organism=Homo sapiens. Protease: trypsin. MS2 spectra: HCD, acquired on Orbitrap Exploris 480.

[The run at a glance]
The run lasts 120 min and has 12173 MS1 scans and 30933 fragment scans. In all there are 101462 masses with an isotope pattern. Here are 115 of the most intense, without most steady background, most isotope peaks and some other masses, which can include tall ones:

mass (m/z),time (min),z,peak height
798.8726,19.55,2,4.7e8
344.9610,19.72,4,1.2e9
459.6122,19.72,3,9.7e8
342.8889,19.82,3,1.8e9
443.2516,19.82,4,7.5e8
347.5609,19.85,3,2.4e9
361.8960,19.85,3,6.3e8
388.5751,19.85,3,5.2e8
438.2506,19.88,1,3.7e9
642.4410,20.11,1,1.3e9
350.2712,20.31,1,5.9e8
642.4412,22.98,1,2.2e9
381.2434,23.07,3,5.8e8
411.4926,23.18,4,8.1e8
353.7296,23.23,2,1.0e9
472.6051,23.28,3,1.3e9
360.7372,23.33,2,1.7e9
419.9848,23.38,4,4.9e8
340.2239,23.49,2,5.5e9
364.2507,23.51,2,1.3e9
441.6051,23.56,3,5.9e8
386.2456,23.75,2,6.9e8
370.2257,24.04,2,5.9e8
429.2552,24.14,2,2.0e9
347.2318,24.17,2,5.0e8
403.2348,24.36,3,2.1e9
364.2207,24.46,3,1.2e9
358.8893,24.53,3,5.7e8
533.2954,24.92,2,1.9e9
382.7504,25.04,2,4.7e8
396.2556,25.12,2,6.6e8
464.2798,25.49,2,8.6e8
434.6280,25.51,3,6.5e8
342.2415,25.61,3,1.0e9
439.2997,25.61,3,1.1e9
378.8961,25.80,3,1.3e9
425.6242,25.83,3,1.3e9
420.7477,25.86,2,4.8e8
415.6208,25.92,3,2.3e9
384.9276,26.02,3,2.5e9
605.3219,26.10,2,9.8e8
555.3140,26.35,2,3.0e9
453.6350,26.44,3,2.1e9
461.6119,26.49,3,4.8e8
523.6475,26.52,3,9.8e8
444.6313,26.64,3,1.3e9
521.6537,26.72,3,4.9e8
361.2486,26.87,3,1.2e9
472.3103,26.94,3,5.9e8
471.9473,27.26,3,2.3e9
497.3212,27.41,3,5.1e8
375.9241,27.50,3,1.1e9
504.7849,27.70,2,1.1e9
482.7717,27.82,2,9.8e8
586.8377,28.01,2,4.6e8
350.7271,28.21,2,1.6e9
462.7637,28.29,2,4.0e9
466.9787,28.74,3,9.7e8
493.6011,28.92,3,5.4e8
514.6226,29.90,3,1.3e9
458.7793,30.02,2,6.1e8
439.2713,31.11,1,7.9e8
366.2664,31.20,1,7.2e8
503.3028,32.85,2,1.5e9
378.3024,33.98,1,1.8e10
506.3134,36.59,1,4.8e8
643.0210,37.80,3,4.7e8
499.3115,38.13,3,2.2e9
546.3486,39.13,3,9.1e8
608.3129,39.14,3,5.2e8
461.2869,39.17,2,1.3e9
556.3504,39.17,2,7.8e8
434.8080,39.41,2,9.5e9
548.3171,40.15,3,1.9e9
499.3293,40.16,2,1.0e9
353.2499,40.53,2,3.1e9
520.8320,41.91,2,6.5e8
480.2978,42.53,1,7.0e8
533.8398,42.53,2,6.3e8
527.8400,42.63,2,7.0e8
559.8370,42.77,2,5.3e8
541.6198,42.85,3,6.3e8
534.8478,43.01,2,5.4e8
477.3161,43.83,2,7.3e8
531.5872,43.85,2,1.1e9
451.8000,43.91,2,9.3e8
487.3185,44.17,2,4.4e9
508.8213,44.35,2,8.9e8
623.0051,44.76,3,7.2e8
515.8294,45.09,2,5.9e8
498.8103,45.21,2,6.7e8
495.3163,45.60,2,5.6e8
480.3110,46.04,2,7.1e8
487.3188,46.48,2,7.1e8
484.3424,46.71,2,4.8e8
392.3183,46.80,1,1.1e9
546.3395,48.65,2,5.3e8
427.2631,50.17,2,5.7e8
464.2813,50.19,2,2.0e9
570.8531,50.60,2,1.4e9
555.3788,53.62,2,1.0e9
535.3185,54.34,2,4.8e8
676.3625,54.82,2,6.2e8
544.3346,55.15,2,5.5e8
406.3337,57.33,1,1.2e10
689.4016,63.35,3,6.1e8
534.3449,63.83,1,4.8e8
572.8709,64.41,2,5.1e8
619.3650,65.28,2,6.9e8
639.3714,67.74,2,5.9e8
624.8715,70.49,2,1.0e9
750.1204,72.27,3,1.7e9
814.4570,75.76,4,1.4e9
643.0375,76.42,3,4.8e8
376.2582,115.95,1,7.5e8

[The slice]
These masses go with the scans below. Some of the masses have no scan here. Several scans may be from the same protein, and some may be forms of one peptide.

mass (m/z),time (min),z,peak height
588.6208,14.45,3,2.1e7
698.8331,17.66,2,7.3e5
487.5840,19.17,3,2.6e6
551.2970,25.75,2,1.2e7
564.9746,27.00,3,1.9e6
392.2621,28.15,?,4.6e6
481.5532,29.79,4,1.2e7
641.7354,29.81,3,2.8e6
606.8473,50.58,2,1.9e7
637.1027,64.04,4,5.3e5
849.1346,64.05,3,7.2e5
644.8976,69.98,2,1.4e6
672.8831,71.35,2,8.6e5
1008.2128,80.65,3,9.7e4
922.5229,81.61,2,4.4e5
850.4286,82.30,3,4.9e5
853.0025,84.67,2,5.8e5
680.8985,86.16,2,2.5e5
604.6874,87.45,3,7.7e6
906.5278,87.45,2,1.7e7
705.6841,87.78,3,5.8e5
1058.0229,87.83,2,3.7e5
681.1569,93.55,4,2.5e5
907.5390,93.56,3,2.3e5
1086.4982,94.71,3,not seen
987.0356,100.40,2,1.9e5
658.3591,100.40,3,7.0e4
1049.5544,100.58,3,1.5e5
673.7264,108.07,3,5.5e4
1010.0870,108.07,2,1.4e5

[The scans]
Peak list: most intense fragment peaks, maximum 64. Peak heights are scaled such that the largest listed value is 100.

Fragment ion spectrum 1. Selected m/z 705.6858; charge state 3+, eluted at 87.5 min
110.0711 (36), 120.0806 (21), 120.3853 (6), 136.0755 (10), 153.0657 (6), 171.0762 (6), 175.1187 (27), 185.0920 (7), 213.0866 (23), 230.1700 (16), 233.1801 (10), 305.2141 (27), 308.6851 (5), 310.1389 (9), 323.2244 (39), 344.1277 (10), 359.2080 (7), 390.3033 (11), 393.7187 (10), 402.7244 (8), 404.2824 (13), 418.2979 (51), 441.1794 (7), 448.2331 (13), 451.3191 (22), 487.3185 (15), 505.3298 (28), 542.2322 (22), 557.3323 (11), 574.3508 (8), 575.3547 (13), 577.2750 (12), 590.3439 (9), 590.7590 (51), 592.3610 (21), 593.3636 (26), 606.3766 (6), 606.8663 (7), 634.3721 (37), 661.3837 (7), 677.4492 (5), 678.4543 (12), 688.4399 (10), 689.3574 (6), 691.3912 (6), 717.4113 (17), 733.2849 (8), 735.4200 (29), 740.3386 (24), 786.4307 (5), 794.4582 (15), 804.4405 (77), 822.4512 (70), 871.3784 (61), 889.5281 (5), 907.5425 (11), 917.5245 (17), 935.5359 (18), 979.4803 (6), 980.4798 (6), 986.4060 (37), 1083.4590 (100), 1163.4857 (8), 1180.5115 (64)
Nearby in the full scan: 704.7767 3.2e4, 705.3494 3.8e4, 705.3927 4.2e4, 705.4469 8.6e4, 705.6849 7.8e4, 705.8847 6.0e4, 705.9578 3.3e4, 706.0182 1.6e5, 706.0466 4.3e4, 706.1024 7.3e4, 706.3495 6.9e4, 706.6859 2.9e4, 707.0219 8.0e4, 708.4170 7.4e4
What each peak is: immonium Y 136.08; y1 175.12; internal-PD-28 185.09; internal-PD 213.09; cleaved tag 305.21; internal-PPD 310.14; internal-PDM 344.13; a1 390.30; b1 418.30; internal-PPDM 441.18; y3 448.23; b2-18 487.32; b2 505.33; y8^2 542.23; y4 577.28; y9^2 590.76; a3 606.38; b3 634.37; b4-18 717.41; internal-PPDMYE 733.28; b4 735.42; y5 740.34; a5 794.46; b5-18 804.44; b5 822.45; y6 871.38; a6 907.54; b6-18 917.52; b6 935.54; y7 986.41; y8 1083.46; y9-17 1163.49; y9 1180.51
Assignment: [TMTpro]-ISETSLPPDMYEC[Carbamidomethyl]LR
Confidence in the match: secure

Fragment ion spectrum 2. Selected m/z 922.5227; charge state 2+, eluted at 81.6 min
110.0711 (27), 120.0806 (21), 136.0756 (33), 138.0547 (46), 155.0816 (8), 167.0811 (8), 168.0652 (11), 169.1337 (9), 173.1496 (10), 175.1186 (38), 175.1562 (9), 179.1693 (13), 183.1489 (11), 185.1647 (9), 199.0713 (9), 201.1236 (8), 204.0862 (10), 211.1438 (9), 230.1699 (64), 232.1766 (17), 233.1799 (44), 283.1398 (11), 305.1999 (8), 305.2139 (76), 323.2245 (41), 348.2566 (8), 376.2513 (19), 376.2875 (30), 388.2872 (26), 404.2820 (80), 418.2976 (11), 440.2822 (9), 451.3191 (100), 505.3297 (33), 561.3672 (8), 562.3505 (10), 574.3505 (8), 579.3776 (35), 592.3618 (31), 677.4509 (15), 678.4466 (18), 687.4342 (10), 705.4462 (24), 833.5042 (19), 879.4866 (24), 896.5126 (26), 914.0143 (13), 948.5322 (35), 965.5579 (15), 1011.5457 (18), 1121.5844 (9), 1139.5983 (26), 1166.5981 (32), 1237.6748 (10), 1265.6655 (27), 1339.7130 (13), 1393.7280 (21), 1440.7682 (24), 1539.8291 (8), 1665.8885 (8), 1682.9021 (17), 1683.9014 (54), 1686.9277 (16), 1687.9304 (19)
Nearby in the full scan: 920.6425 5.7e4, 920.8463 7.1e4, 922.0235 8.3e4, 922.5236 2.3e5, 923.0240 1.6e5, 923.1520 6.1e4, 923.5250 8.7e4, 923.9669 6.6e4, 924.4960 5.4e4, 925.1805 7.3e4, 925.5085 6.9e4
What each peak is: internal-SI 201.12; cleaved tag 305.21; a1 376.29; b1 404.28; y1 451.32; b2 505.33; y2-18 561.37; y2-17 562.35; b3-18 574.35; y2 579.38; b3 592.36; a4 677.45; y3 678.45; b4-18 687.43; b4 705.45; b5 833.50; y4-17 879.49; y4 896.51; p-17^2 914.01; b6 948.53; y5 1011.55; y6-18 1121.58; y6 1139.60; b7 1166.60; a8 1237.67; b8 1265.67; y8 1339.71; b9 1393.73; y9 1440.77
Assignment: [TMTpro]-VTSIQDW[Dioxidation]VQK[TMTpro]
Confidence in the match: probable

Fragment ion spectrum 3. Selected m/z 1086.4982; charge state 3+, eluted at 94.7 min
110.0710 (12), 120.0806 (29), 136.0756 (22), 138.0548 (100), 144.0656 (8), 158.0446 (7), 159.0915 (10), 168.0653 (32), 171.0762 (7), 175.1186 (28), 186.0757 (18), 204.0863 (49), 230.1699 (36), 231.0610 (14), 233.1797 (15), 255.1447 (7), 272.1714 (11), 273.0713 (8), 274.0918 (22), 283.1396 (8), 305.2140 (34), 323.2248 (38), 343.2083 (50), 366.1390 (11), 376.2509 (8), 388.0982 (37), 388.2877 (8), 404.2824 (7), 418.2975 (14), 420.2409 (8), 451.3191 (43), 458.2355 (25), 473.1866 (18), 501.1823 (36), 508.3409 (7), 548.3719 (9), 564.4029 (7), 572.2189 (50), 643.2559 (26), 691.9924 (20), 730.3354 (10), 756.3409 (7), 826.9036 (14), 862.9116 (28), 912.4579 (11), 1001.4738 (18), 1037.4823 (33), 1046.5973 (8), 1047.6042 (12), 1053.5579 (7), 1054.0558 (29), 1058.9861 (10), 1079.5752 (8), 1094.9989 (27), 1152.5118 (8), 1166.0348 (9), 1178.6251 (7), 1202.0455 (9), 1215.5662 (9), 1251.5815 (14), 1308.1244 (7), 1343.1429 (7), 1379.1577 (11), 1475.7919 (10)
What each peak is: no ion series assigned
Assignment: no confident match

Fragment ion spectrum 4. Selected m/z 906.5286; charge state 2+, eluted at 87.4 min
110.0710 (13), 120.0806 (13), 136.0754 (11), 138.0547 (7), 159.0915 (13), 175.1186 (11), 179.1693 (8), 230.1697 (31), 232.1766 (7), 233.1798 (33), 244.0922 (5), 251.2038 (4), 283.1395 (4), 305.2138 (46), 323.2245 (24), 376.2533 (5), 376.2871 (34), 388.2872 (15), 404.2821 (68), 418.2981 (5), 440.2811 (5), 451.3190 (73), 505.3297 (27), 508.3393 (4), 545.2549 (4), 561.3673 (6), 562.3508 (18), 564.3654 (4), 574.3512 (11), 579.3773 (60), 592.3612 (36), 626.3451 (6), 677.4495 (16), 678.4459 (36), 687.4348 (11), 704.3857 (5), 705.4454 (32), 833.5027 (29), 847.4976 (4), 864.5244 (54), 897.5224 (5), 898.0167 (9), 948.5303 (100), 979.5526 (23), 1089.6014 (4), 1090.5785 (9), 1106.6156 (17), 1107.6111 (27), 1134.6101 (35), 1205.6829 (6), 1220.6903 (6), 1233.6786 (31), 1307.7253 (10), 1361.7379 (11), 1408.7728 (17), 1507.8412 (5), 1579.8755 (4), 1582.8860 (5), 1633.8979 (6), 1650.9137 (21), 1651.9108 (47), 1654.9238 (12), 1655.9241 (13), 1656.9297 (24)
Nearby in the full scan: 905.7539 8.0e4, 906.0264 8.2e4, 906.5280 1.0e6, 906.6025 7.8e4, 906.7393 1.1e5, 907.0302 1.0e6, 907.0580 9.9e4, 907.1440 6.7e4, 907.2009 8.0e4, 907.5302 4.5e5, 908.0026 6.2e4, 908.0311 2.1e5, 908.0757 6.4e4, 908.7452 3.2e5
Against scan 2, this peptide measures about 31.99 Da lighter. Recurring here: that scan's b2, b3, b4, b5, b6, y1, y2 and y3. Shifted by that mass: that scan's b7 to 1134.61, b8 to 1233.68, b9 to 1361.74, y4 to 864.52, y5 to 979.55.
What each peak is: immonium W 159.09; internal-QD 244.09; cleaved tag 305.21; a1 376.29; b1 404.28; y1 451.32; b2 505.33; y2-18 561.37; y2-17 562.35; a3 564.37; b3-18 574.35; y2 579.38; b3 592.36; a4 677.45; y3 678.45; b4-18 687.43; b4 705.45; b5 833.50; y4-17 847.50; y4 864.52; p-18^2 897.52; p-17^2 898.02; b6 948.53; y5 979.55; y6-18 1089.60; y6-17 1090.58; a7 1106.62; y6 1107.61; b7 1134.61; a8 1205.68; y7 1220.69; b8 1233.68; y8 1307.73; b9 1361.74; y9 1408.77
Assignment: [TMTpro]-VTSIQDWVQK[TMTpro]
Confidence in the match: secure

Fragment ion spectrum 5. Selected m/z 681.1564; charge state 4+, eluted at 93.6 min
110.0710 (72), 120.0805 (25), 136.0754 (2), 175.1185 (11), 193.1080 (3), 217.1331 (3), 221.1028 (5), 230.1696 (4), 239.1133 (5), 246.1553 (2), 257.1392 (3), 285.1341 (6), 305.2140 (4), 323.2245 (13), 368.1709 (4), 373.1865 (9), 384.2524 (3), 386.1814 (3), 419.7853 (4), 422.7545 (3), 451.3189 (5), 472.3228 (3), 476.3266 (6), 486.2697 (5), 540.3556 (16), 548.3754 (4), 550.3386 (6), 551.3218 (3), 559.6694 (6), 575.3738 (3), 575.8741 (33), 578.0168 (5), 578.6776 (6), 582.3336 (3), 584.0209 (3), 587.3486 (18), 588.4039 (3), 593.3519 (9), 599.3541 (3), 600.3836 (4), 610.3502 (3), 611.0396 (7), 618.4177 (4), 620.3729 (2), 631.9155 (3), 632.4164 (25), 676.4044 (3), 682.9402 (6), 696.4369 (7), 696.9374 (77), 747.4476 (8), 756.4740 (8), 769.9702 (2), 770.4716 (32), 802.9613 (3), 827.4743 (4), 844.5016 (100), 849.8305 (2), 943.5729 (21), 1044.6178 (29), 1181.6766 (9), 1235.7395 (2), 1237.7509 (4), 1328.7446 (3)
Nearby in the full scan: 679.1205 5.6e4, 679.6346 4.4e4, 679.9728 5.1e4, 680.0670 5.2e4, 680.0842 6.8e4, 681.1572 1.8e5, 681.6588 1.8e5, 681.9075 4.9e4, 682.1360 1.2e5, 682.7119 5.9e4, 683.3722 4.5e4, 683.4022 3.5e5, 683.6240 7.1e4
What each peak is: immonium H 110.07; immonium F 120.08; y1 175.12; internal-HT-18 221.10; internal-HT 239.11; y2 246.16; internal-FH-28 257.14; internal-FH 285.13; cleaved tag 305.21; internal-FHT-18 368.17; internal-PFQ 373.19; internal-FHT 386.18; b2^2 419.79; y7^2 422.75; y4 472.32; b3^2 476.33; internal-PFQL 486.27; b4^2 540.36; b9^3 559.67; b5^2 575.87; y10-18^2 582.33; b10^3 593.35; internal-PFQLL 599.35; y5 600.38; b6^2 632.42; p-18^4 676.40; b7^2 696.94; y6 747.45; b8^2 770.47; y7-17 827.47; y7 844.50; y8 943.57; y9 1044.62; y10 1181.68; y11 1328.74
Assignment: [TMTpro]-K[TMTpro]TLQALEFHTVPFQLLAR selected as M+1
Confidence in the match: secure

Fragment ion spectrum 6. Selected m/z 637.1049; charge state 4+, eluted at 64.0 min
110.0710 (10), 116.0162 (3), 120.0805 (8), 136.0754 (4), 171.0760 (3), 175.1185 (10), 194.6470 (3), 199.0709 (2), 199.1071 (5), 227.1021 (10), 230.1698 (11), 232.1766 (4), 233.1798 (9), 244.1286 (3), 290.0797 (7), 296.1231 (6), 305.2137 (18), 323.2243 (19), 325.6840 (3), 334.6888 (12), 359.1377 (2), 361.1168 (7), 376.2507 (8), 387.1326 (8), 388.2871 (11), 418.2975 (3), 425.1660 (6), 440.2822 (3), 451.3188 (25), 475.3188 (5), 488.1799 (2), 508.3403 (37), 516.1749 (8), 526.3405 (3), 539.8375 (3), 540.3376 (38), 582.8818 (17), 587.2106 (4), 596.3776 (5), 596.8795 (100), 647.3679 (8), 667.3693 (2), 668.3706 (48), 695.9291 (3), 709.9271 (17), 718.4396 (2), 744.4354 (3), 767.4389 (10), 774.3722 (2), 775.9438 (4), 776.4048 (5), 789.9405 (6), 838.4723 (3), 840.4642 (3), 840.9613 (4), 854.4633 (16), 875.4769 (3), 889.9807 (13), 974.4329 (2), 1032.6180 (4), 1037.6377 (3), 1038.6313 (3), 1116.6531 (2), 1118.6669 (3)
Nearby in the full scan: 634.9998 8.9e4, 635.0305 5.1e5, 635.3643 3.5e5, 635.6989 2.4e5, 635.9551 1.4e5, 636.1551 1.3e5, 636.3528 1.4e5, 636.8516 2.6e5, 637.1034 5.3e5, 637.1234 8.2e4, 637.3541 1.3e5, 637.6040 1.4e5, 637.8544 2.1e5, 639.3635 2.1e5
What each peak is: internal-PE-28 199.11; internal-PE 227.10; internal-EC[Carbamidomethyl] 290.08; cleaved tag 305.21; y3^2 334.69; internal-C[Carbamidomethyl]EA 361.12; b1 376.25; internal-PEC[Carbamidomethyl] 387.13; y1 451.32; b2 475.32; y2 508.34; internal-PEC[Carbamidomethyl]E 516.17; b5^2 540.34; internal-PEC[Carbamidomethyl]EA 587.21; b6^2 596.88; b4 647.37; y3 668.37; b8^2 709.93; internal-GDK[TMTpro]L 718.44; y4 767.44; b9^2 789.94; y5 838.47; b10^2 854.46; b11^2 889.98
Assignment: [TMTpro]-AVGDK[TMTpro]LPEC[Carbamidomethyl]EAVC[Carbamidomethyl]GK[TMTpro]
Confidence in the match: secure

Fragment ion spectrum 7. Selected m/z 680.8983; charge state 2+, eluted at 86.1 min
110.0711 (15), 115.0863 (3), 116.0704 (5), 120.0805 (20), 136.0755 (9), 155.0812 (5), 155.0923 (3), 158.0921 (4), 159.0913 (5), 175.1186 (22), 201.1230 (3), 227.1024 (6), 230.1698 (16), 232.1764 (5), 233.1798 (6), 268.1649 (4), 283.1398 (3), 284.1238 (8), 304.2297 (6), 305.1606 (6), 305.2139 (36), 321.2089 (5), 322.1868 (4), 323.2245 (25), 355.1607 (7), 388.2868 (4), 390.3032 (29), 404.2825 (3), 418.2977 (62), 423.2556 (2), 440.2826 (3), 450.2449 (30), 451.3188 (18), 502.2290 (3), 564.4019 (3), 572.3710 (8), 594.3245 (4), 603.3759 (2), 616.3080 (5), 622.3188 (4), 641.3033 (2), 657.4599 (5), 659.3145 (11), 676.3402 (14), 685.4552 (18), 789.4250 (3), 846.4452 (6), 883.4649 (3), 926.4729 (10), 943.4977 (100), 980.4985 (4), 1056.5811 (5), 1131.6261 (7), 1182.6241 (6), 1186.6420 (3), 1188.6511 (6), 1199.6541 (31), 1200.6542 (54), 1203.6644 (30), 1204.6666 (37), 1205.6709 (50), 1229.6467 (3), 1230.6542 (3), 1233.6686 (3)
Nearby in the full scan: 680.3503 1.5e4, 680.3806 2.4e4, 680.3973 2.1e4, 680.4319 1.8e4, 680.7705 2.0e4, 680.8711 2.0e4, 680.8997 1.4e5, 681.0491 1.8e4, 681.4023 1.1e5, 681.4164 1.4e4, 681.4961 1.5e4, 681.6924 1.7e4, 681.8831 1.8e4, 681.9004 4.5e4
What each peak is: immonium F 120.08; internal-PG 155.08; y1-17 158.09; y1 175.12; internal-PE 227.10; internal-PGL 268.16; internal-PEG 284.12; y2-17 305.16; cleaved tag 305.21; y2 322.19; internal-PEGA 355.16; a1 390.30; b1 418.30; y4 450.24; internal-PEGAF 502.23; b3 572.37; a4 657.46; y6-17 659.31; y6 676.34; b4 685.46; y7 789.43; y8 846.45; y9-17 926.47; y9 943.50
Assignment: [TMTpro]-LPGLPEGAFR
Confidence in the match: secure

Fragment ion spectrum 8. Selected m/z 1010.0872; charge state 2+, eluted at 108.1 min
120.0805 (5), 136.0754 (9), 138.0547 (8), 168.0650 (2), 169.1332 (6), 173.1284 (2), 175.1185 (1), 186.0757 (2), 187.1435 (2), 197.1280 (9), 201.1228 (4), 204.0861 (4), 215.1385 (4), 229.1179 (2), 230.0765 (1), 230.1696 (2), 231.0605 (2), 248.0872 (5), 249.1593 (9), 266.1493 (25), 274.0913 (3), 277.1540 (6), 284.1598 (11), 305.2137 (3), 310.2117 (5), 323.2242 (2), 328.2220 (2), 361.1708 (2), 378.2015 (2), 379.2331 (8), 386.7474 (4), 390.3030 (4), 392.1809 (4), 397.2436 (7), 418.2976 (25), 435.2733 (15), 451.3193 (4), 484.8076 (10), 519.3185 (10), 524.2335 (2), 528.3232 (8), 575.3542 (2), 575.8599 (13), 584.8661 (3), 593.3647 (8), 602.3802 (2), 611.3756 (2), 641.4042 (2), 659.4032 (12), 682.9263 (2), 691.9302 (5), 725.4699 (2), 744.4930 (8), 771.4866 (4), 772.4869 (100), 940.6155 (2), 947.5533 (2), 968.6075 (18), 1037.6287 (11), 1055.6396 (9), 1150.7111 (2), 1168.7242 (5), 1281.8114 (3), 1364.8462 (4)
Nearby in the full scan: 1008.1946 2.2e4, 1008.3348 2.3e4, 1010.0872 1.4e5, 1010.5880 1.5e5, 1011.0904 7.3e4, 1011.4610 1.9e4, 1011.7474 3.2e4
What each peak is: immonium Y 136.08; internal-PV-28 169.13; internal-SL-28 173.13; internal-LT-28 187.14; internal-PV 197.13; internal-SL 201.12; internal-LT 215.14; internal-LD 229.12; y2-18 230.08; y2-17 231.06; y2 248.09; internal-LY-28 249.16; internal-PVS-18 266.15; internal-LY 277.15; internal-PVS 284.16; cleaved tag 305.21; internal-LPV 310.21; internal-LLT 328.22; y3 361.17; internal-TLY 378.20; a1 390.30; internal-YLD 392.18; internal-LPVS 397.24; b1 418.30; y4 524.23; b3 602.38; internal-PVSLLT 611.38; b4 659.40; a5 744.49; b5 772.49; a7 940.62; b7 968.61; b8-18 1037.63; b8 1055.64; b9-18 1150.71; b9 1168.72; b10 1281.81; b11-18 1364.85
Assignment: [TMTpro]-LPSGLPVSLLTLYLDN
Confidence in the match: secure

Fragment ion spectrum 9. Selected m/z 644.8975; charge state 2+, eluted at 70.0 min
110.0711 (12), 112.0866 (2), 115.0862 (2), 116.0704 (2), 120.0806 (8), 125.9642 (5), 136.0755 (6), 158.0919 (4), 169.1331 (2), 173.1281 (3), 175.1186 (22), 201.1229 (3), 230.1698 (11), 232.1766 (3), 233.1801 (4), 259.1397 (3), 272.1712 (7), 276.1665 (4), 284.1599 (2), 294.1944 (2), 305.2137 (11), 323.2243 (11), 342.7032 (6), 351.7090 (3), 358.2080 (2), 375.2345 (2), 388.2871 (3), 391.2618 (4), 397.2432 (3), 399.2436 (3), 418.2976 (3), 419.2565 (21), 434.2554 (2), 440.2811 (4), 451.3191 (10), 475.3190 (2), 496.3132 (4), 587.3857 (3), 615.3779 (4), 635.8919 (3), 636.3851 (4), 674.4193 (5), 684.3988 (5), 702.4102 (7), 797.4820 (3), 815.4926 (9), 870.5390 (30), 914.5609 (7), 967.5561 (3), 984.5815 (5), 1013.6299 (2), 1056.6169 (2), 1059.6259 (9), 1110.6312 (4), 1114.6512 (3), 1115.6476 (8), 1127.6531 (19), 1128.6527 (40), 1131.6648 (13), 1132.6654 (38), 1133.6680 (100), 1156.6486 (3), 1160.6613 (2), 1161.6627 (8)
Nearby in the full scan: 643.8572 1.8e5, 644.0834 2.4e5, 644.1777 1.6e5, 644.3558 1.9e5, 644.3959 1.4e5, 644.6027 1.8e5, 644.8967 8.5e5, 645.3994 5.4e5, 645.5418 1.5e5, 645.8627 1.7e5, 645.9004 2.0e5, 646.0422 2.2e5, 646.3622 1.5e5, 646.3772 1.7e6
What each peak is: immonium R-17 112.09; y1-17 158.09; y1 175.12; y2-17 259.14; y2 276.17; internal-PVS 284.16; y5^2 294.19; cleaved tag 305.21; y3-17 358.21; y3 375.23; a1 391.26; internal-PVSL 397.24; b1 419.26; internal-PVSLV 496.31; y5 587.39; b3 615.38; p-18^2 635.89; p-17^2 636.39; y6 674.42; b4-18 684.40; b4 702.41; b5-18 797.48; b5 815.49; y8 870.54; b6 914.56; b7 1013.63
Assignment: [TMTpro]-NPVSLVVTR
Confidence in the match: secure

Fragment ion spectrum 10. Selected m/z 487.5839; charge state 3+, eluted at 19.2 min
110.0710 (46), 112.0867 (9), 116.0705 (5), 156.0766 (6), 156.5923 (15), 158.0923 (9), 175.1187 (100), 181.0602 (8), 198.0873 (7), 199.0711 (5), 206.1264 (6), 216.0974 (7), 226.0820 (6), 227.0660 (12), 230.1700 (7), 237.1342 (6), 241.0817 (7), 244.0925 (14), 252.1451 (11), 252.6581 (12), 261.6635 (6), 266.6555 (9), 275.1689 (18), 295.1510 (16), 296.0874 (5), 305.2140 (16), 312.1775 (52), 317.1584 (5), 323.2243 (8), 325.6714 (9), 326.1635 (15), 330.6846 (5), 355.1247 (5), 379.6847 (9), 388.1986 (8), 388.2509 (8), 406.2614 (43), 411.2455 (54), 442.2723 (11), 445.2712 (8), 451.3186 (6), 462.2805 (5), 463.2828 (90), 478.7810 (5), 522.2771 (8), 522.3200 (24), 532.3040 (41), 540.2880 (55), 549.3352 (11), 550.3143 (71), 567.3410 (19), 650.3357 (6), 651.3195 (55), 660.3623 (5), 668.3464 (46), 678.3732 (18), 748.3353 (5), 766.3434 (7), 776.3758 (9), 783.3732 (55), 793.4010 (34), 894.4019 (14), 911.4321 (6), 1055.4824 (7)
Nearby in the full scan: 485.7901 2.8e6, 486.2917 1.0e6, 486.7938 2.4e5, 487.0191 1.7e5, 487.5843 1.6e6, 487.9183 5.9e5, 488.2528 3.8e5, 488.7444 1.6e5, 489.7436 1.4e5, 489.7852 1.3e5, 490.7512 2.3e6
What each peak is: immonium H 110.07; immonium R-17 112.09; y2^2 156.59; y1-17 158.09; y1 175.12; internal-SQ-18 198.09; y3^2 206.13; internal-SQ 216.10; internal-VH 237.13; internal-QD 244.09; y2-17 295.15; cleaved tag 305.21; y2 312.18; y5-18^2 325.67; y5-17^2 326.16; b1 406.26; y3 411.25; b2-18 445.27; b2 463.28; y4-18 522.28; a3 522.32; b3-18 532.30; y4 540.29; b3 550.31; y5-18 650.34; y5-17 651.32; b4-18 660.36; y5 668.35; b4 678.37; y6-17 766.34; b5-17 776.38; y6 783.37; b5 793.40; y7-17 894.40; y7 911.43; y9 1055.48
Assignment: [TMTpro]-TGSQDQEVHR
Confidence in the match: secure

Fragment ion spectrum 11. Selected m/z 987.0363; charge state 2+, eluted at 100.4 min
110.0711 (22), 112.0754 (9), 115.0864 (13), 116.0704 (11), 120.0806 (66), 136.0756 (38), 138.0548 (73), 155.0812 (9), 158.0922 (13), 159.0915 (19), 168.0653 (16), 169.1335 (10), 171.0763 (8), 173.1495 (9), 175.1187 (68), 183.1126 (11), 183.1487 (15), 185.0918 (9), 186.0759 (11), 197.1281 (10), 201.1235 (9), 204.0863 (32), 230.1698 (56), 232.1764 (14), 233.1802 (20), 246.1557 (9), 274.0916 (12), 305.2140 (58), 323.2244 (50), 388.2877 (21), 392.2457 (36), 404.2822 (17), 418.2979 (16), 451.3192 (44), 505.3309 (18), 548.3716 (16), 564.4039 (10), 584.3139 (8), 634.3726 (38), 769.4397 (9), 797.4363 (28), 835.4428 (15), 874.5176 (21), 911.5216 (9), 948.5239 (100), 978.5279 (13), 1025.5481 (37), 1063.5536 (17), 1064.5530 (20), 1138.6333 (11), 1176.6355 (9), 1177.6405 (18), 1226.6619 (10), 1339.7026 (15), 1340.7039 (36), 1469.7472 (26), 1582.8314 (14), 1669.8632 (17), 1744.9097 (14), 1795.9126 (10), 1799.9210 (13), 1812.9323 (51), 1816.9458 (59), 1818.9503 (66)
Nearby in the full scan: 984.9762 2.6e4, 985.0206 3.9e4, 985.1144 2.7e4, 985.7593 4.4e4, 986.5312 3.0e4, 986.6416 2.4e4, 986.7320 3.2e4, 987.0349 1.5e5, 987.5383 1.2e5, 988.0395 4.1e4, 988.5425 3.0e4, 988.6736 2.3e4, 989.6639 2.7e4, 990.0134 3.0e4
What each peak is: immonium F 120.08; immonium Y 136.08; y1-17 158.09; y1 175.12; y2 246.16; cleaved tag 305.21; b1 392.25; b2 505.33; y5-17 584.31; b3 634.37; a4 769.44; b4 797.44; y7 835.44; y8 948.52; p-17^2 978.53; b6 1025.55; y9 1063.55; y9 13C 1064.55; b7 1138.63; y10 1176.64; y11 1339.70; b10-17 1469.75
Assignment: [TMTpro]-SLEYLDLSFNQIAR
Confidence in the match: secure

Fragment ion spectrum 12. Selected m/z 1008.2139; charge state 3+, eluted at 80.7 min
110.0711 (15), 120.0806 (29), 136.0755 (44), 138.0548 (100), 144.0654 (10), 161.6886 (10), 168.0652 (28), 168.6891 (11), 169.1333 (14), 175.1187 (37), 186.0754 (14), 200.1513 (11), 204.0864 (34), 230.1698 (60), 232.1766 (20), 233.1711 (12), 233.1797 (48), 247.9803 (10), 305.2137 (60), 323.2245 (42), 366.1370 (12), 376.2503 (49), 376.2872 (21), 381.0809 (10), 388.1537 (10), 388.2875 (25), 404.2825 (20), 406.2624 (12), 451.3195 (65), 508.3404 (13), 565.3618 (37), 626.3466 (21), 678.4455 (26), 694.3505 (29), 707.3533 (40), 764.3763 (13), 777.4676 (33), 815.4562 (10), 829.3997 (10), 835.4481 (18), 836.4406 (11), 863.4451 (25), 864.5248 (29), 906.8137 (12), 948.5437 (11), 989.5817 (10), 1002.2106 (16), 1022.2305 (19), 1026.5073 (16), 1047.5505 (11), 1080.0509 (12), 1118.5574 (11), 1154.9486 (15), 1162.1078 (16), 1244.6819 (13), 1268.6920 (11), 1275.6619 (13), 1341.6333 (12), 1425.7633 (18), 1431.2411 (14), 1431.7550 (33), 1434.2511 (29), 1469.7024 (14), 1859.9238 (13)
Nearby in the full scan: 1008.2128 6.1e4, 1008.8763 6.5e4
What each peak is: immonium Y 136.08; cleaved tag 305.21; b1 406.26; y1 451.32; y2 565.36; y3 678.45; b4 707.35; b5 764.38; y7^2 777.47; a6 835.45; b6 863.45; y4 864.52; y10^2 948.54; p-18^3 1002.21; b7 1026.51; b14^2 1080.05; b11 1469.70
Assignment: [TMTpro]-TEGDGVYTLNN[Deamidated]EK[TMTpro]QWINK[TMTpro]
Confidence in the match: favoured
Other contenders: [TMTpro]-TEGDGVYTLN[Deamidated]NEK[TMTpro]QWINK[TMTpro], outside chance

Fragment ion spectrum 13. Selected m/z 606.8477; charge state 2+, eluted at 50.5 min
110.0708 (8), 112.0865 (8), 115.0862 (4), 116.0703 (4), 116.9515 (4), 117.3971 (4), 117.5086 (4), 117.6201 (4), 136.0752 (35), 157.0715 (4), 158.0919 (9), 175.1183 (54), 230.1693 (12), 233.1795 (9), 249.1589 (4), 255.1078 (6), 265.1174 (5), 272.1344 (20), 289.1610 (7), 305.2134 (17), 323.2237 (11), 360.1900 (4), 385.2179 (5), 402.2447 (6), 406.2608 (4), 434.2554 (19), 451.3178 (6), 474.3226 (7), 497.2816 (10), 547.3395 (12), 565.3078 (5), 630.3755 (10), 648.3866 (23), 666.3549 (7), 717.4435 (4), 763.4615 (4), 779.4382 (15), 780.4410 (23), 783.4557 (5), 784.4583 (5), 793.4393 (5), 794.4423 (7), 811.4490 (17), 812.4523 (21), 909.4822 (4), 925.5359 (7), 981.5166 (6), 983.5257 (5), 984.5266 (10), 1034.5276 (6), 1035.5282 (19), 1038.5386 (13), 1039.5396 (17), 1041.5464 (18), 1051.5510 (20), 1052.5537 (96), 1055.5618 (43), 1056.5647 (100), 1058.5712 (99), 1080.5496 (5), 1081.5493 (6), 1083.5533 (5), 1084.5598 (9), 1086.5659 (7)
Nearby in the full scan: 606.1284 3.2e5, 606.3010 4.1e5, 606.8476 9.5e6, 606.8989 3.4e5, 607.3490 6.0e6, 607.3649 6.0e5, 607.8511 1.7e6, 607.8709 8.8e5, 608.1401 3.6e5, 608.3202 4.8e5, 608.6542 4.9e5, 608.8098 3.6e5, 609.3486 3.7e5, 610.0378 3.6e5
What each peak is: immonium R-17 112.09; immonium Y 136.08; y1-17 158.09; y1 175.12; y2-17 272.13; y2 289.16; cleaved tag 305.21; y3-17 385.22; y3 402.24; a1 406.26; b1 434.26; b2 547.34; y4 565.31; b3-18 630.38; b3 648.39; y5 666.35; y6 779.44; a4 783.46; b4-18 793.44; b4 811.45
Assignment: [TMTpro]-EITYINR
Confidence in the match: secure

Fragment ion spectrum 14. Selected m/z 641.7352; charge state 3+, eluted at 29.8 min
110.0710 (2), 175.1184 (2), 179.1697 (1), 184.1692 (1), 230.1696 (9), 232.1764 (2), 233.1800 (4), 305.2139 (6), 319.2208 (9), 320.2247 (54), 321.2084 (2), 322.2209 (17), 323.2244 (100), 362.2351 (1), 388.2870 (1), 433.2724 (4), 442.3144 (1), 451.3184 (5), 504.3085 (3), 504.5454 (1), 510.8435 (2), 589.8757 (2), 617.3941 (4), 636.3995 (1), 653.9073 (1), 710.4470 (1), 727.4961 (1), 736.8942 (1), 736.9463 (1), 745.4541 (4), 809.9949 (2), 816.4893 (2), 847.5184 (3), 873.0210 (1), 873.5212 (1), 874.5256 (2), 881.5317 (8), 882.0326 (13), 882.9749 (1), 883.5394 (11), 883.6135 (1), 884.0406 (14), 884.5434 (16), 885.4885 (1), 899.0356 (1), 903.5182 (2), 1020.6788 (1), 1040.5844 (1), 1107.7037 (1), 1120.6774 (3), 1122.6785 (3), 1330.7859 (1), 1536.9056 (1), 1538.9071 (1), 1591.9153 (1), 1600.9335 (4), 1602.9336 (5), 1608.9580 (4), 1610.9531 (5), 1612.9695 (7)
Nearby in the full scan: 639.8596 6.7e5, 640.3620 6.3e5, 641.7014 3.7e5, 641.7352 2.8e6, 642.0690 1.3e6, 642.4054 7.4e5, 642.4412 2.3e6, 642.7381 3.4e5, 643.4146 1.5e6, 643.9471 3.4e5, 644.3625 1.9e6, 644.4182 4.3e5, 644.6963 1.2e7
What each peak is: immonium H 110.07; cleaved tag 305.21; b1 433.27; y2^2 442.31; y1 451.32; b2 504.31; y3^2 510.84; y5^2 589.88; b3 617.39; y6^2 653.91; y7^2 710.45; b8^2 736.95; b4 745.45; b5 816.49; y2 883.61; b6 903.52; y3 1020.68; b7 1040.58; y4 1107.70
Assignment: [TMTpro]-QAIQASHK[TMTpro]K[TMTpro]
Confidence in the match: probable

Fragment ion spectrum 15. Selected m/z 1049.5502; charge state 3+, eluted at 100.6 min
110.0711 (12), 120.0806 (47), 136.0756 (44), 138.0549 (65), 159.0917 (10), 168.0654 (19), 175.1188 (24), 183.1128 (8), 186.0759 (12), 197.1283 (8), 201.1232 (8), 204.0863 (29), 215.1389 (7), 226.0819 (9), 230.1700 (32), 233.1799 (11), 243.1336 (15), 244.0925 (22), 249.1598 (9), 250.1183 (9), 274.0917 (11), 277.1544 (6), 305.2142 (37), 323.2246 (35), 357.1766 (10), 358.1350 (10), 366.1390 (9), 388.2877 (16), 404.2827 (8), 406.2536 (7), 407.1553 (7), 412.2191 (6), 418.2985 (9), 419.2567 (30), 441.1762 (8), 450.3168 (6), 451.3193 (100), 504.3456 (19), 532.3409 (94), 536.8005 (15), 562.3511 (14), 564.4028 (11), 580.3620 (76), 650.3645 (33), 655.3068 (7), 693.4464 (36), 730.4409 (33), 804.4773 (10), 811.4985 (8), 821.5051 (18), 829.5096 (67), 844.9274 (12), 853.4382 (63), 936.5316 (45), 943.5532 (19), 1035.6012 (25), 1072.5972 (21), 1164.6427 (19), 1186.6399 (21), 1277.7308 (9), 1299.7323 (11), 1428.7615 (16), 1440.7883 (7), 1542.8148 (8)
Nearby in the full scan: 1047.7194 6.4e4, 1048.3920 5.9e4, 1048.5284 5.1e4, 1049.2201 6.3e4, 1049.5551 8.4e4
What each peak is: immonium Y 136.08; internal-TV-18 183.11; internal-TV 201.12; internal-LE-28 215.14; internal-NE-18 226.08; internal-LE 243.13; internal-NE 244.09; internal-YL-28 249.16; internal-YL 277.15; cleaved tag 305.21; internal-ENL 357.18; internal-NEN 358.14; internal-ENY 407.16; internal-PTVN 412.22; b1 419.26; internal-NYY 441.18; y1 451.32; a2 504.35; b2 532.34; y2-18 562.35; y2 580.36; internal-PTVNEN 655.31; y3 693.45; b4 730.44; y4-17 804.48; b5-18 811.50; y4 821.51; b5 829.51; y5 936.53; b6 943.55; y6 1035.60; b7 1072.60; y7 1164.64; b8 1186.64; y8 1277.73; b9 1299.73; b10 1428.76; y9 1440.79; b11 1542.81
Assignment: [TMTpro]-NIPTVNENLENYYLEVN[Deamidated]QLEK[TMTpro] selected as M+1
Confidence in the match: favoured
Other contenders: [TMTpro]-NIPTVNENLEN[Deamidated]YYLEVN[Deamidated]QLEK[TMTpro], outside chance

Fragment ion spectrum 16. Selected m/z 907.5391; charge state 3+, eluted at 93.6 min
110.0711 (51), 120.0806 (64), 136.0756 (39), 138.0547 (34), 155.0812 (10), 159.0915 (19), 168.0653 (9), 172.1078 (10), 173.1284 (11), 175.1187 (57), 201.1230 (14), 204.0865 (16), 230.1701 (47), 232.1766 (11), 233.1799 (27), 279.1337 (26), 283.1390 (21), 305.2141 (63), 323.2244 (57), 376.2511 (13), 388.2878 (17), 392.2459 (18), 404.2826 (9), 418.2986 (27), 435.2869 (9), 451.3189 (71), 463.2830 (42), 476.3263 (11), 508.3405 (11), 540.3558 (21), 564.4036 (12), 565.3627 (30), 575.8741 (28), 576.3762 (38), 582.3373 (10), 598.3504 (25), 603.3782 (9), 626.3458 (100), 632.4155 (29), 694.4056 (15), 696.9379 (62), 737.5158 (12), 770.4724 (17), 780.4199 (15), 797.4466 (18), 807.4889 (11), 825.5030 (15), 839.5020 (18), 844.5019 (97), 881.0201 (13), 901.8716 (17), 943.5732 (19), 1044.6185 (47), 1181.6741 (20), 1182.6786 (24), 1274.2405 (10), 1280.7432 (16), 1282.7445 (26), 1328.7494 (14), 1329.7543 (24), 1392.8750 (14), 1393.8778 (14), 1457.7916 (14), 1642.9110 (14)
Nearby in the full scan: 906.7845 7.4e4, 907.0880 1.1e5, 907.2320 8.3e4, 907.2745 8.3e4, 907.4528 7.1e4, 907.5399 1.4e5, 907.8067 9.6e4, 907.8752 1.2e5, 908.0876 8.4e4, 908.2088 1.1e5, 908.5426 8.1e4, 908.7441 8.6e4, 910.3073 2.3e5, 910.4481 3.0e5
What each peak is: immonium H 110.07; immonium F 120.08; y1 175.12; cleaved tag 305.21; b3^2 476.33; b4^2 540.36; b5^2 575.87; b5^2 13C 576.38; y10-18^2 582.34; b6^2 632.42; b7^2 696.94; b1 737.52; b8^2 770.47; y7 844.50; b10-17^2 881.02; p-17^3 901.87; y8 943.57; y9 1044.62; y10 1181.67; y10 13C 1182.68; y11 1328.75; b7 1392.88; b7 13C 1393.88; y12 1457.79
Assignment: [TMTpro]-K[TMTpro]TLQALEFHTVPFQLLAR
Confidence in the match: secure

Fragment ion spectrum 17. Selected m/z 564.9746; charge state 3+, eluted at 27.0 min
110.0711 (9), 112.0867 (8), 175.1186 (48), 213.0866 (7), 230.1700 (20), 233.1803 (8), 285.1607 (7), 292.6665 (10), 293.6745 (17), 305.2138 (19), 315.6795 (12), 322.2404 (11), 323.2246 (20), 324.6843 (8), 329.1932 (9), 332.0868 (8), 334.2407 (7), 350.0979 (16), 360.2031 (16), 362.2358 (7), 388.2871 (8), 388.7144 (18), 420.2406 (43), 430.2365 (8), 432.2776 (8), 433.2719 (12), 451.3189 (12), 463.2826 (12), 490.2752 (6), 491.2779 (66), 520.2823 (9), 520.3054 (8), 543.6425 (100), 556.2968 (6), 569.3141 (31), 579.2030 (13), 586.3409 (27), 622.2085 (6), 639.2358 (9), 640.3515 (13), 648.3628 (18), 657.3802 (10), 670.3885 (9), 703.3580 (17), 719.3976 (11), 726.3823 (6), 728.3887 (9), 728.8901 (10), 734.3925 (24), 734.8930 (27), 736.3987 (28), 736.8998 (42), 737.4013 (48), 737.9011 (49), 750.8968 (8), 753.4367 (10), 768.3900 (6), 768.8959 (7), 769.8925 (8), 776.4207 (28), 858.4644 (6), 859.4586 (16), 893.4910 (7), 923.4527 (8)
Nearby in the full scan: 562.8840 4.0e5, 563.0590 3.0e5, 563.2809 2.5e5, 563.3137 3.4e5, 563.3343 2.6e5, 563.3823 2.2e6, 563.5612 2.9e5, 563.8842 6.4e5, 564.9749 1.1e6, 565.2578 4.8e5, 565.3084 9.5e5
What each peak is: immonium R-17 112.09; y1 175.12; y5-17^2 285.16; y5^2 293.67; cleaved tag 305.21; y6^2 329.19; a1 334.24; b1 362.24; b2 433.27; b3 520.31; p-64^3 543.64; y5-17 569.31; y5 586.34; y6-17 640.35; b4 648.36; y6 657.38; b5 719.40; b13-18^2 750.90; y7-17 753.44; b6 776.42; b7-64 859.46; b7 923.45
Assignment: [TMTpro]-GASQAGM[Oxidation]LAPGTRR
Confidence in the match: secure

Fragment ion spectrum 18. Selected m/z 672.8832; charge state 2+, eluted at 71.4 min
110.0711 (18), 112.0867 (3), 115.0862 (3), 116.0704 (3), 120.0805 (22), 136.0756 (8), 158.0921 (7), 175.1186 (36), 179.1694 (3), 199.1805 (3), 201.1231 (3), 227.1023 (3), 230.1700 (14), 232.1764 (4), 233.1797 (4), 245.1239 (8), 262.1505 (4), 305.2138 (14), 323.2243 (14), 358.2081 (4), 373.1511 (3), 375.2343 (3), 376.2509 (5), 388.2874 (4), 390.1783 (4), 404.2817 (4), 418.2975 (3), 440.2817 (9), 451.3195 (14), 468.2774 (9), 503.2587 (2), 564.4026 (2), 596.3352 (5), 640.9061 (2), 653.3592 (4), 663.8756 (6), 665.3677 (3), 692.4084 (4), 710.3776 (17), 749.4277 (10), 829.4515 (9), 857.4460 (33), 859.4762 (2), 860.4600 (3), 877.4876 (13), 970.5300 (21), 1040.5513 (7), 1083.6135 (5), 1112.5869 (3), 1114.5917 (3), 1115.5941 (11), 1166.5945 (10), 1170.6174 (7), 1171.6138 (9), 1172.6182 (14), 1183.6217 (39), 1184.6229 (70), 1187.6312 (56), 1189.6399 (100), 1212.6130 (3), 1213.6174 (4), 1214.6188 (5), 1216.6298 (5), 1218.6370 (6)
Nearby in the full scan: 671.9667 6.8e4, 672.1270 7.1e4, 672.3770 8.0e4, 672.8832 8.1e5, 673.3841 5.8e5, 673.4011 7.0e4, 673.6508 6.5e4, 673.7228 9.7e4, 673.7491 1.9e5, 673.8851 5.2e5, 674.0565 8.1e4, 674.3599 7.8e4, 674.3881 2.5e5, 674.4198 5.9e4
What each peak is: immonium R-17 112.09; immonium F 120.08; immonium Y 136.08; y1-17 158.09; y1 175.12; y2-17 245.12; y2 262.15; cleaved tag 305.21; y3-17 358.21; y3 375.23; internal-QGGF 390.18; a1 440.28; b1 468.28; b2 596.34; b3 653.36; p-18^2 663.88; y6 692.41; b4 710.38; y7 749.43; a5 829.45; b5 857.45; y8-18 859.48; y8-17 860.46; y8 877.49; b6 970.53; b7 1083.61
Assignment: [TMTpro]-YQGGFLISR
Confidence in the match: secure

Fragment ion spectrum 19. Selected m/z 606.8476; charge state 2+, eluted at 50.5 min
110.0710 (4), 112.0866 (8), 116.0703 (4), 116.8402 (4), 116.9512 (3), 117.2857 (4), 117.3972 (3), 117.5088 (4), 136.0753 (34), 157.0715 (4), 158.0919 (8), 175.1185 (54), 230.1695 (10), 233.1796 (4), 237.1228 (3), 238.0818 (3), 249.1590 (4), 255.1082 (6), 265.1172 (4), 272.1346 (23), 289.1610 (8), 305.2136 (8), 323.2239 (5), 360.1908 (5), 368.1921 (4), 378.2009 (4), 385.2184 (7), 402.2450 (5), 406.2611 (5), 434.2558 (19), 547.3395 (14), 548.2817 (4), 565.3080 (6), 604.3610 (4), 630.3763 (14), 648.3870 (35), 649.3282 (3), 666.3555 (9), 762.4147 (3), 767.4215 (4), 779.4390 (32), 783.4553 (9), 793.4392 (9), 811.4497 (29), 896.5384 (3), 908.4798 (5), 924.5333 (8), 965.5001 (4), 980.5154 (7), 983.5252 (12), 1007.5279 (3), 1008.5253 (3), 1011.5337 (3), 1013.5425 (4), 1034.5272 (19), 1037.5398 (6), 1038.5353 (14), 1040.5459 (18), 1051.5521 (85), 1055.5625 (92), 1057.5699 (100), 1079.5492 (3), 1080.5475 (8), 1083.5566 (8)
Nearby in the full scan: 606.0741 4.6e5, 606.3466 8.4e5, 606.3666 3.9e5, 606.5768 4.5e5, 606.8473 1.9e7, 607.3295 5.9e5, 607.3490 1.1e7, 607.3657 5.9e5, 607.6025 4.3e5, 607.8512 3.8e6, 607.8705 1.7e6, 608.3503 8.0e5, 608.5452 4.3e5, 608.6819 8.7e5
Same precursor as scan 13 and at about the same time. The peaks in common include that scan's b3, b4, y1, y2, y3, y4, y5 and y6.
What each peak is: immonium R-17 112.09; immonium Y 136.08; y1-17 158.09; y1 175.12; y2-17 272.13; y2 289.16; cleaved tag 305.21; internal-ITY-18 360.19; internal-ITY 378.20; y3-17 385.22; y3 402.25; a1 406.26; b1 434.26; b2 547.34; y4-17 548.28; y4 565.31; b3-18 630.38; b3 648.39; y5-17 649.33; y5 666.36; y6-17 762.41; y6 779.44; a4 783.46; b4-18 793.44; b4 811.45; a5 896.54; b5 924.53
Assignment: [TMTpro]-EITYINR
Confidence in the match: secure

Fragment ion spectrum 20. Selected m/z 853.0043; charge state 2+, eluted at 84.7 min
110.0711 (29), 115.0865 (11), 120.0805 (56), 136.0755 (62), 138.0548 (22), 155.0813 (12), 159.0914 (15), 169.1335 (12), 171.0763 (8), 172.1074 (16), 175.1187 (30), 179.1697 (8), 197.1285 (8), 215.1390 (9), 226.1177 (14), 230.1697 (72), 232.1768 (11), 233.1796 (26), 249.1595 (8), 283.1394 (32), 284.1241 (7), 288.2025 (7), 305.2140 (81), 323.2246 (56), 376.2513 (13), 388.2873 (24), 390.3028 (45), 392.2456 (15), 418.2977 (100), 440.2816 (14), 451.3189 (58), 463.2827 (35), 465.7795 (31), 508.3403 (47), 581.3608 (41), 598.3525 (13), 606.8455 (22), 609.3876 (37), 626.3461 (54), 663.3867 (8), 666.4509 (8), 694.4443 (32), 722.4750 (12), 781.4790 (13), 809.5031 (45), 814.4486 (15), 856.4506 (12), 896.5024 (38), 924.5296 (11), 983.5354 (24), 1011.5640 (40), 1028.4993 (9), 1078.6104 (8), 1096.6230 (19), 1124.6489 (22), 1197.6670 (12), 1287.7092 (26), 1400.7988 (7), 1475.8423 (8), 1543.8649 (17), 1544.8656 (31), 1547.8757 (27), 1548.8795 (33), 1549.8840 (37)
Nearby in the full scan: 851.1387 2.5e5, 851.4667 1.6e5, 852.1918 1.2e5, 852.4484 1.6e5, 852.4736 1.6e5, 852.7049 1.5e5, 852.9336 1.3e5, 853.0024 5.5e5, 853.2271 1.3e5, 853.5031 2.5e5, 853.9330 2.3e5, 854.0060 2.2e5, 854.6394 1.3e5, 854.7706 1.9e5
What each peak is: immonium Y 136.08; internal-LT-18 197.13; internal-LT 215.14; cleaved tag 305.21; a1 390.30; b1 418.30; y1 451.32; y2 508.34; b2 581.36; y3 609.39; a3 666.45; b3 694.44; y4 722.48; b4 781.48; y5 809.50; b5 896.50; y6 924.53; b6 983.54; y7 1011.56; b7-18 1078.61; b7 1096.62; y8 1124.65; b8 1197.67; y9 1287.71
Assignment: [TMTpro]-IYLSDSLTGK[TMTpro]
Confidence in the match: secure

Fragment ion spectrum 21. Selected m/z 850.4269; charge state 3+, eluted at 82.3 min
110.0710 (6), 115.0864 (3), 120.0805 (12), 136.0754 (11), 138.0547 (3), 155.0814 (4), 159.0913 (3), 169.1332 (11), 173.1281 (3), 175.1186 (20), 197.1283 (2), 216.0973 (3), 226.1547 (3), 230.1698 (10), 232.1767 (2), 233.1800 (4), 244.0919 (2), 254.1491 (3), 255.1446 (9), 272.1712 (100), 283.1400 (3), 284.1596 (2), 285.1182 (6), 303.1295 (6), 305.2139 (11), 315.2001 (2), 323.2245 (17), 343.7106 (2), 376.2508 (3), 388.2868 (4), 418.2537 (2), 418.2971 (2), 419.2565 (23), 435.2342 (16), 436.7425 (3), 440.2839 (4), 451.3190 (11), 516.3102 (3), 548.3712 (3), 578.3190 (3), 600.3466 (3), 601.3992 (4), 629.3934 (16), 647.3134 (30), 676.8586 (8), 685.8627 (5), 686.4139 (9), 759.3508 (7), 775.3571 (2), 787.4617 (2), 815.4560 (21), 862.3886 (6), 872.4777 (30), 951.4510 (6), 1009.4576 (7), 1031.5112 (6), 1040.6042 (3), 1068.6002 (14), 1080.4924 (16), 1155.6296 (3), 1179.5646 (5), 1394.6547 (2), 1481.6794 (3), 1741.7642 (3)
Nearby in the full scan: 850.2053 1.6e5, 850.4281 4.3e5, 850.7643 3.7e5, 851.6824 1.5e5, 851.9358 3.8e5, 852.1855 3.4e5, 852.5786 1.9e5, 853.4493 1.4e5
What each peak is: immonium F 120.08; internal-GP 155.08; internal-PV-28 169.13; y1 175.12; internal-PV 197.13; internal-NT 216.10; internal-GEG 244.09; internal-GPV 254.15; y2-17 255.14; y2 272.17; internal-PVS 284.16; internal-SNT-18 285.12; internal-SNT 303.13; cleaved tag 305.21; b1 419.26; b2 516.31; a3 601.40; b3 629.39; b4 686.41; y7 775.36; a5 787.46; b5 815.46; y8 862.39; b6 872.48; y9 1009.46; a8 1040.60; b8 1068.60; y10 1080.49; b9 1155.63; y11 1179.56; y13 1394.65; y14 1481.68
Assignment: [TMTpro]-NPLGEGPVSNTVAFSTESADPR
Confidence in the match: secure

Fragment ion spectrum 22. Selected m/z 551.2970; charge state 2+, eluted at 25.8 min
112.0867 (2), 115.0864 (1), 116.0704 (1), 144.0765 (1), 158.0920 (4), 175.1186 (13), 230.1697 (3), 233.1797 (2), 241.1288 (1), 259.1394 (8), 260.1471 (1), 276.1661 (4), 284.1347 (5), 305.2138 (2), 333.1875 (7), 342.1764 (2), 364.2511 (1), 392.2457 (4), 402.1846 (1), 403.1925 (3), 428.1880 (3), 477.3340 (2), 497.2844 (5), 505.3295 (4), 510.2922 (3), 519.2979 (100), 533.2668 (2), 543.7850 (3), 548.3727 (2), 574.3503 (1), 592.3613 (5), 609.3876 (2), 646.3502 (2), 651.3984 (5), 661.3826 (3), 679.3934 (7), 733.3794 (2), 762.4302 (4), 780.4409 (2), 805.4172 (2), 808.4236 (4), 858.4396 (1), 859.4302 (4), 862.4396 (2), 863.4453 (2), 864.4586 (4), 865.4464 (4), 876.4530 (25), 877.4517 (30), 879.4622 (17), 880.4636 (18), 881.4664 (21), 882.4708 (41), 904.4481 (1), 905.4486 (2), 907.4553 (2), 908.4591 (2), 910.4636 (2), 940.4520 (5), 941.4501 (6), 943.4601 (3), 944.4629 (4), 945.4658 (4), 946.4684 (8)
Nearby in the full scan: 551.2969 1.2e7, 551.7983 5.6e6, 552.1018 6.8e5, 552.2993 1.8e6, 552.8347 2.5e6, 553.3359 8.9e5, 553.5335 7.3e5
What each peak is: immonium R-17 112.09; y1-17 158.09; y1 175.12; y2-17 259.14; y2 276.17; cleaved tag 305.21; a1 364.25; b1 392.25; a2 477.33; b2 505.33; p-64^2 519.30; y5-64 533.27; b3-18 574.35; b3 592.36; y6-64 646.35; a4 651.40; b4-18 661.38; b4 679.39; b5-64 762.43; b5-18 808.42
Assignment: [TMTpro]-SLSSM[Oxidation]TR
Confidence in the match: probable

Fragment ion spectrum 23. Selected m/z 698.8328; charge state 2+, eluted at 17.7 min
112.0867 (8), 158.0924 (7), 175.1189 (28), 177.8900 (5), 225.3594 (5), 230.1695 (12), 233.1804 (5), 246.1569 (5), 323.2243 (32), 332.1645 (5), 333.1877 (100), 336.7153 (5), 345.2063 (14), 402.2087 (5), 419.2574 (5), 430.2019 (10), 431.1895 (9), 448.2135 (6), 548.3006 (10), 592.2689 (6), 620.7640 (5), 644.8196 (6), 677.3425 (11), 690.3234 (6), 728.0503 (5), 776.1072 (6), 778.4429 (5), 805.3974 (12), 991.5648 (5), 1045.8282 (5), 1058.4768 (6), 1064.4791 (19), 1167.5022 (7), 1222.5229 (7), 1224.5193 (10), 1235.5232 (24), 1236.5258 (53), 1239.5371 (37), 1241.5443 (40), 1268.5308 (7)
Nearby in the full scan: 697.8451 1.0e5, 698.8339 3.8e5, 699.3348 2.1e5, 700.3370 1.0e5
What each peak is: immonium R-17 112.09; y1-17 158.09; y1 175.12; y3 333.19; b1 419.26; y4-18 430.20; y4-17 431.19; y4 448.21; b2 548.30; y6 592.27; b3 677.34; p-17^2 690.32; b4 805.40; b7 1064.48
Assignment: [TMTpro]-NEEQSGDGTR
Confidence in the match: secure

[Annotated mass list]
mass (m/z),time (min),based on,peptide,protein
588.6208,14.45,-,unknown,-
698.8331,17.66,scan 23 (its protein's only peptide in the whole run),[TMTpro]-NEEQSGDGTR,"FLG, a contaminant (rests on one peptide)"
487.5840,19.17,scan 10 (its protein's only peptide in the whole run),[TMTpro]-TGSQDQEVHR,ENG (rests on one peptide)
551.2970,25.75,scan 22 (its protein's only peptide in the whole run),[TMTpro]-SLSSM[Oxidation]TR,F12 (rests on one peptide)
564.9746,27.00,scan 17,[TMTpro]-GASQAGM[Oxidation]LAPGTRR,CNN3
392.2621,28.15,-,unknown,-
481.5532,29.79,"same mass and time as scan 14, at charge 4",[TMTpro]-QAIQASHK[TMTpro]K[TMTpro],C6
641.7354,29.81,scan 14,[TMTpro]-QAIQASHK[TMTpro]K[TMTpro],C6
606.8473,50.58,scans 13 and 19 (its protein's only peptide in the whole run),[TMTpro]-EITYINR,SFRP2 (rests on one peptide)
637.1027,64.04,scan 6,[TMTpro]-AVGDK[TMTpro]LPEC[Carbamidomethyl]EAVC[Carbamidomethyl]GK[TMTpro],HP (or a close relative)
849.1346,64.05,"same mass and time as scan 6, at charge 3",[TMTpro]-AVGDK[TMTpro]LPEC[Carbamidomethyl]EAVC[Carbamidomethyl]GK[TMTpro],HP (or a close relative)
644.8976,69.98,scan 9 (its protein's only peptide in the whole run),[TMTpro]-NPVSLVVTR,ADAMTS4 (rests on one peptide)
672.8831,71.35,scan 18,[TMTpro]-YQGGFLISR,NPEPPS
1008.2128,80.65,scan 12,[TMTpro]-TEGDGVYTLNN[Deamidated]EK[TMTpro]QWINK[TMTpro] (site uncertain),HP
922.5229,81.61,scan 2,[TMTpro]-VTSIQDW[Dioxidation]VQK[TMTpro],HP
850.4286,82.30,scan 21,[TMTpro]-NPLGEGPVSNTVAFSTESADPR,ABI3BP
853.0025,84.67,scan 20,[TMTpro]-IYLSDSLTGK[TMTpro],ABI3BP
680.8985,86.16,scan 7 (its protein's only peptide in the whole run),[TMTpro]-LPGLPEGAFR,ISLR (rests on one peptide)
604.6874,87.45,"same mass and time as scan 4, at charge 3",[TMTpro]-VTSIQDWVQK[TMTpro],HP
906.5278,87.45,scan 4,[TMTpro]-VTSIQDWVQK[TMTpro],HP
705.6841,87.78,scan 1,[TMTpro]-ISETSLPPDMYEC[Carbamidomethyl]LR,LUM
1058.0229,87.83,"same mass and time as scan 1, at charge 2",[TMTpro]-ISETSLPPDMYEC[Carbamidomethyl]LR,LUM
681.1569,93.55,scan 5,[TMTpro]-K[TMTpro]TLQALEFHTVPFQLLAR selected as M+1,LGALS3BP
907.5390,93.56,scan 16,[TMTpro]-K[TMTpro]TLQALEFHTVPFQLLAR,LGALS3BP
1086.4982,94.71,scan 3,unknown,-
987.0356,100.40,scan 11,[TMTpro]-SLEYLDLSFNQIAR,LUM
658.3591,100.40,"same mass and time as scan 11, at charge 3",[TMTpro]-SLEYLDLSFNQIAR,LUM
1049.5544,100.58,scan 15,[TMTpro]-NIPTVNENLENYYLEVN[Deamidated]QLEK[TMTpro] selected as M+1 (uncertain),LUM
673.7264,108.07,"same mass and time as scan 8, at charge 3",[TMTpro]-LPSGLPVSLLTLYLDN,LUM
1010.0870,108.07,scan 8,[TMTpro]-LPSGLPVSLLTLYLDN,LUM

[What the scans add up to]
- Scans 1, 8, 11 and 15: 4 peptides of Lumican (LUM, P51884). These scans cover residues 185-214, 268-288 and 316-330 of its 338 residues.
- Scans 2, 4, 6 and 12: 3 peptides of Haptoglobin (HP, P00738). These scans cover residues 119-151 and 392-401 of its 406 residues. 1 of the peptides could also come from a close relative.
- Scans 20 and 21: 2 peptides of Target of Nesh-SH3 (ABI3BP, Q7Z7G0). These scans cover residues 908-929 and 982-991 of its 1068 residues.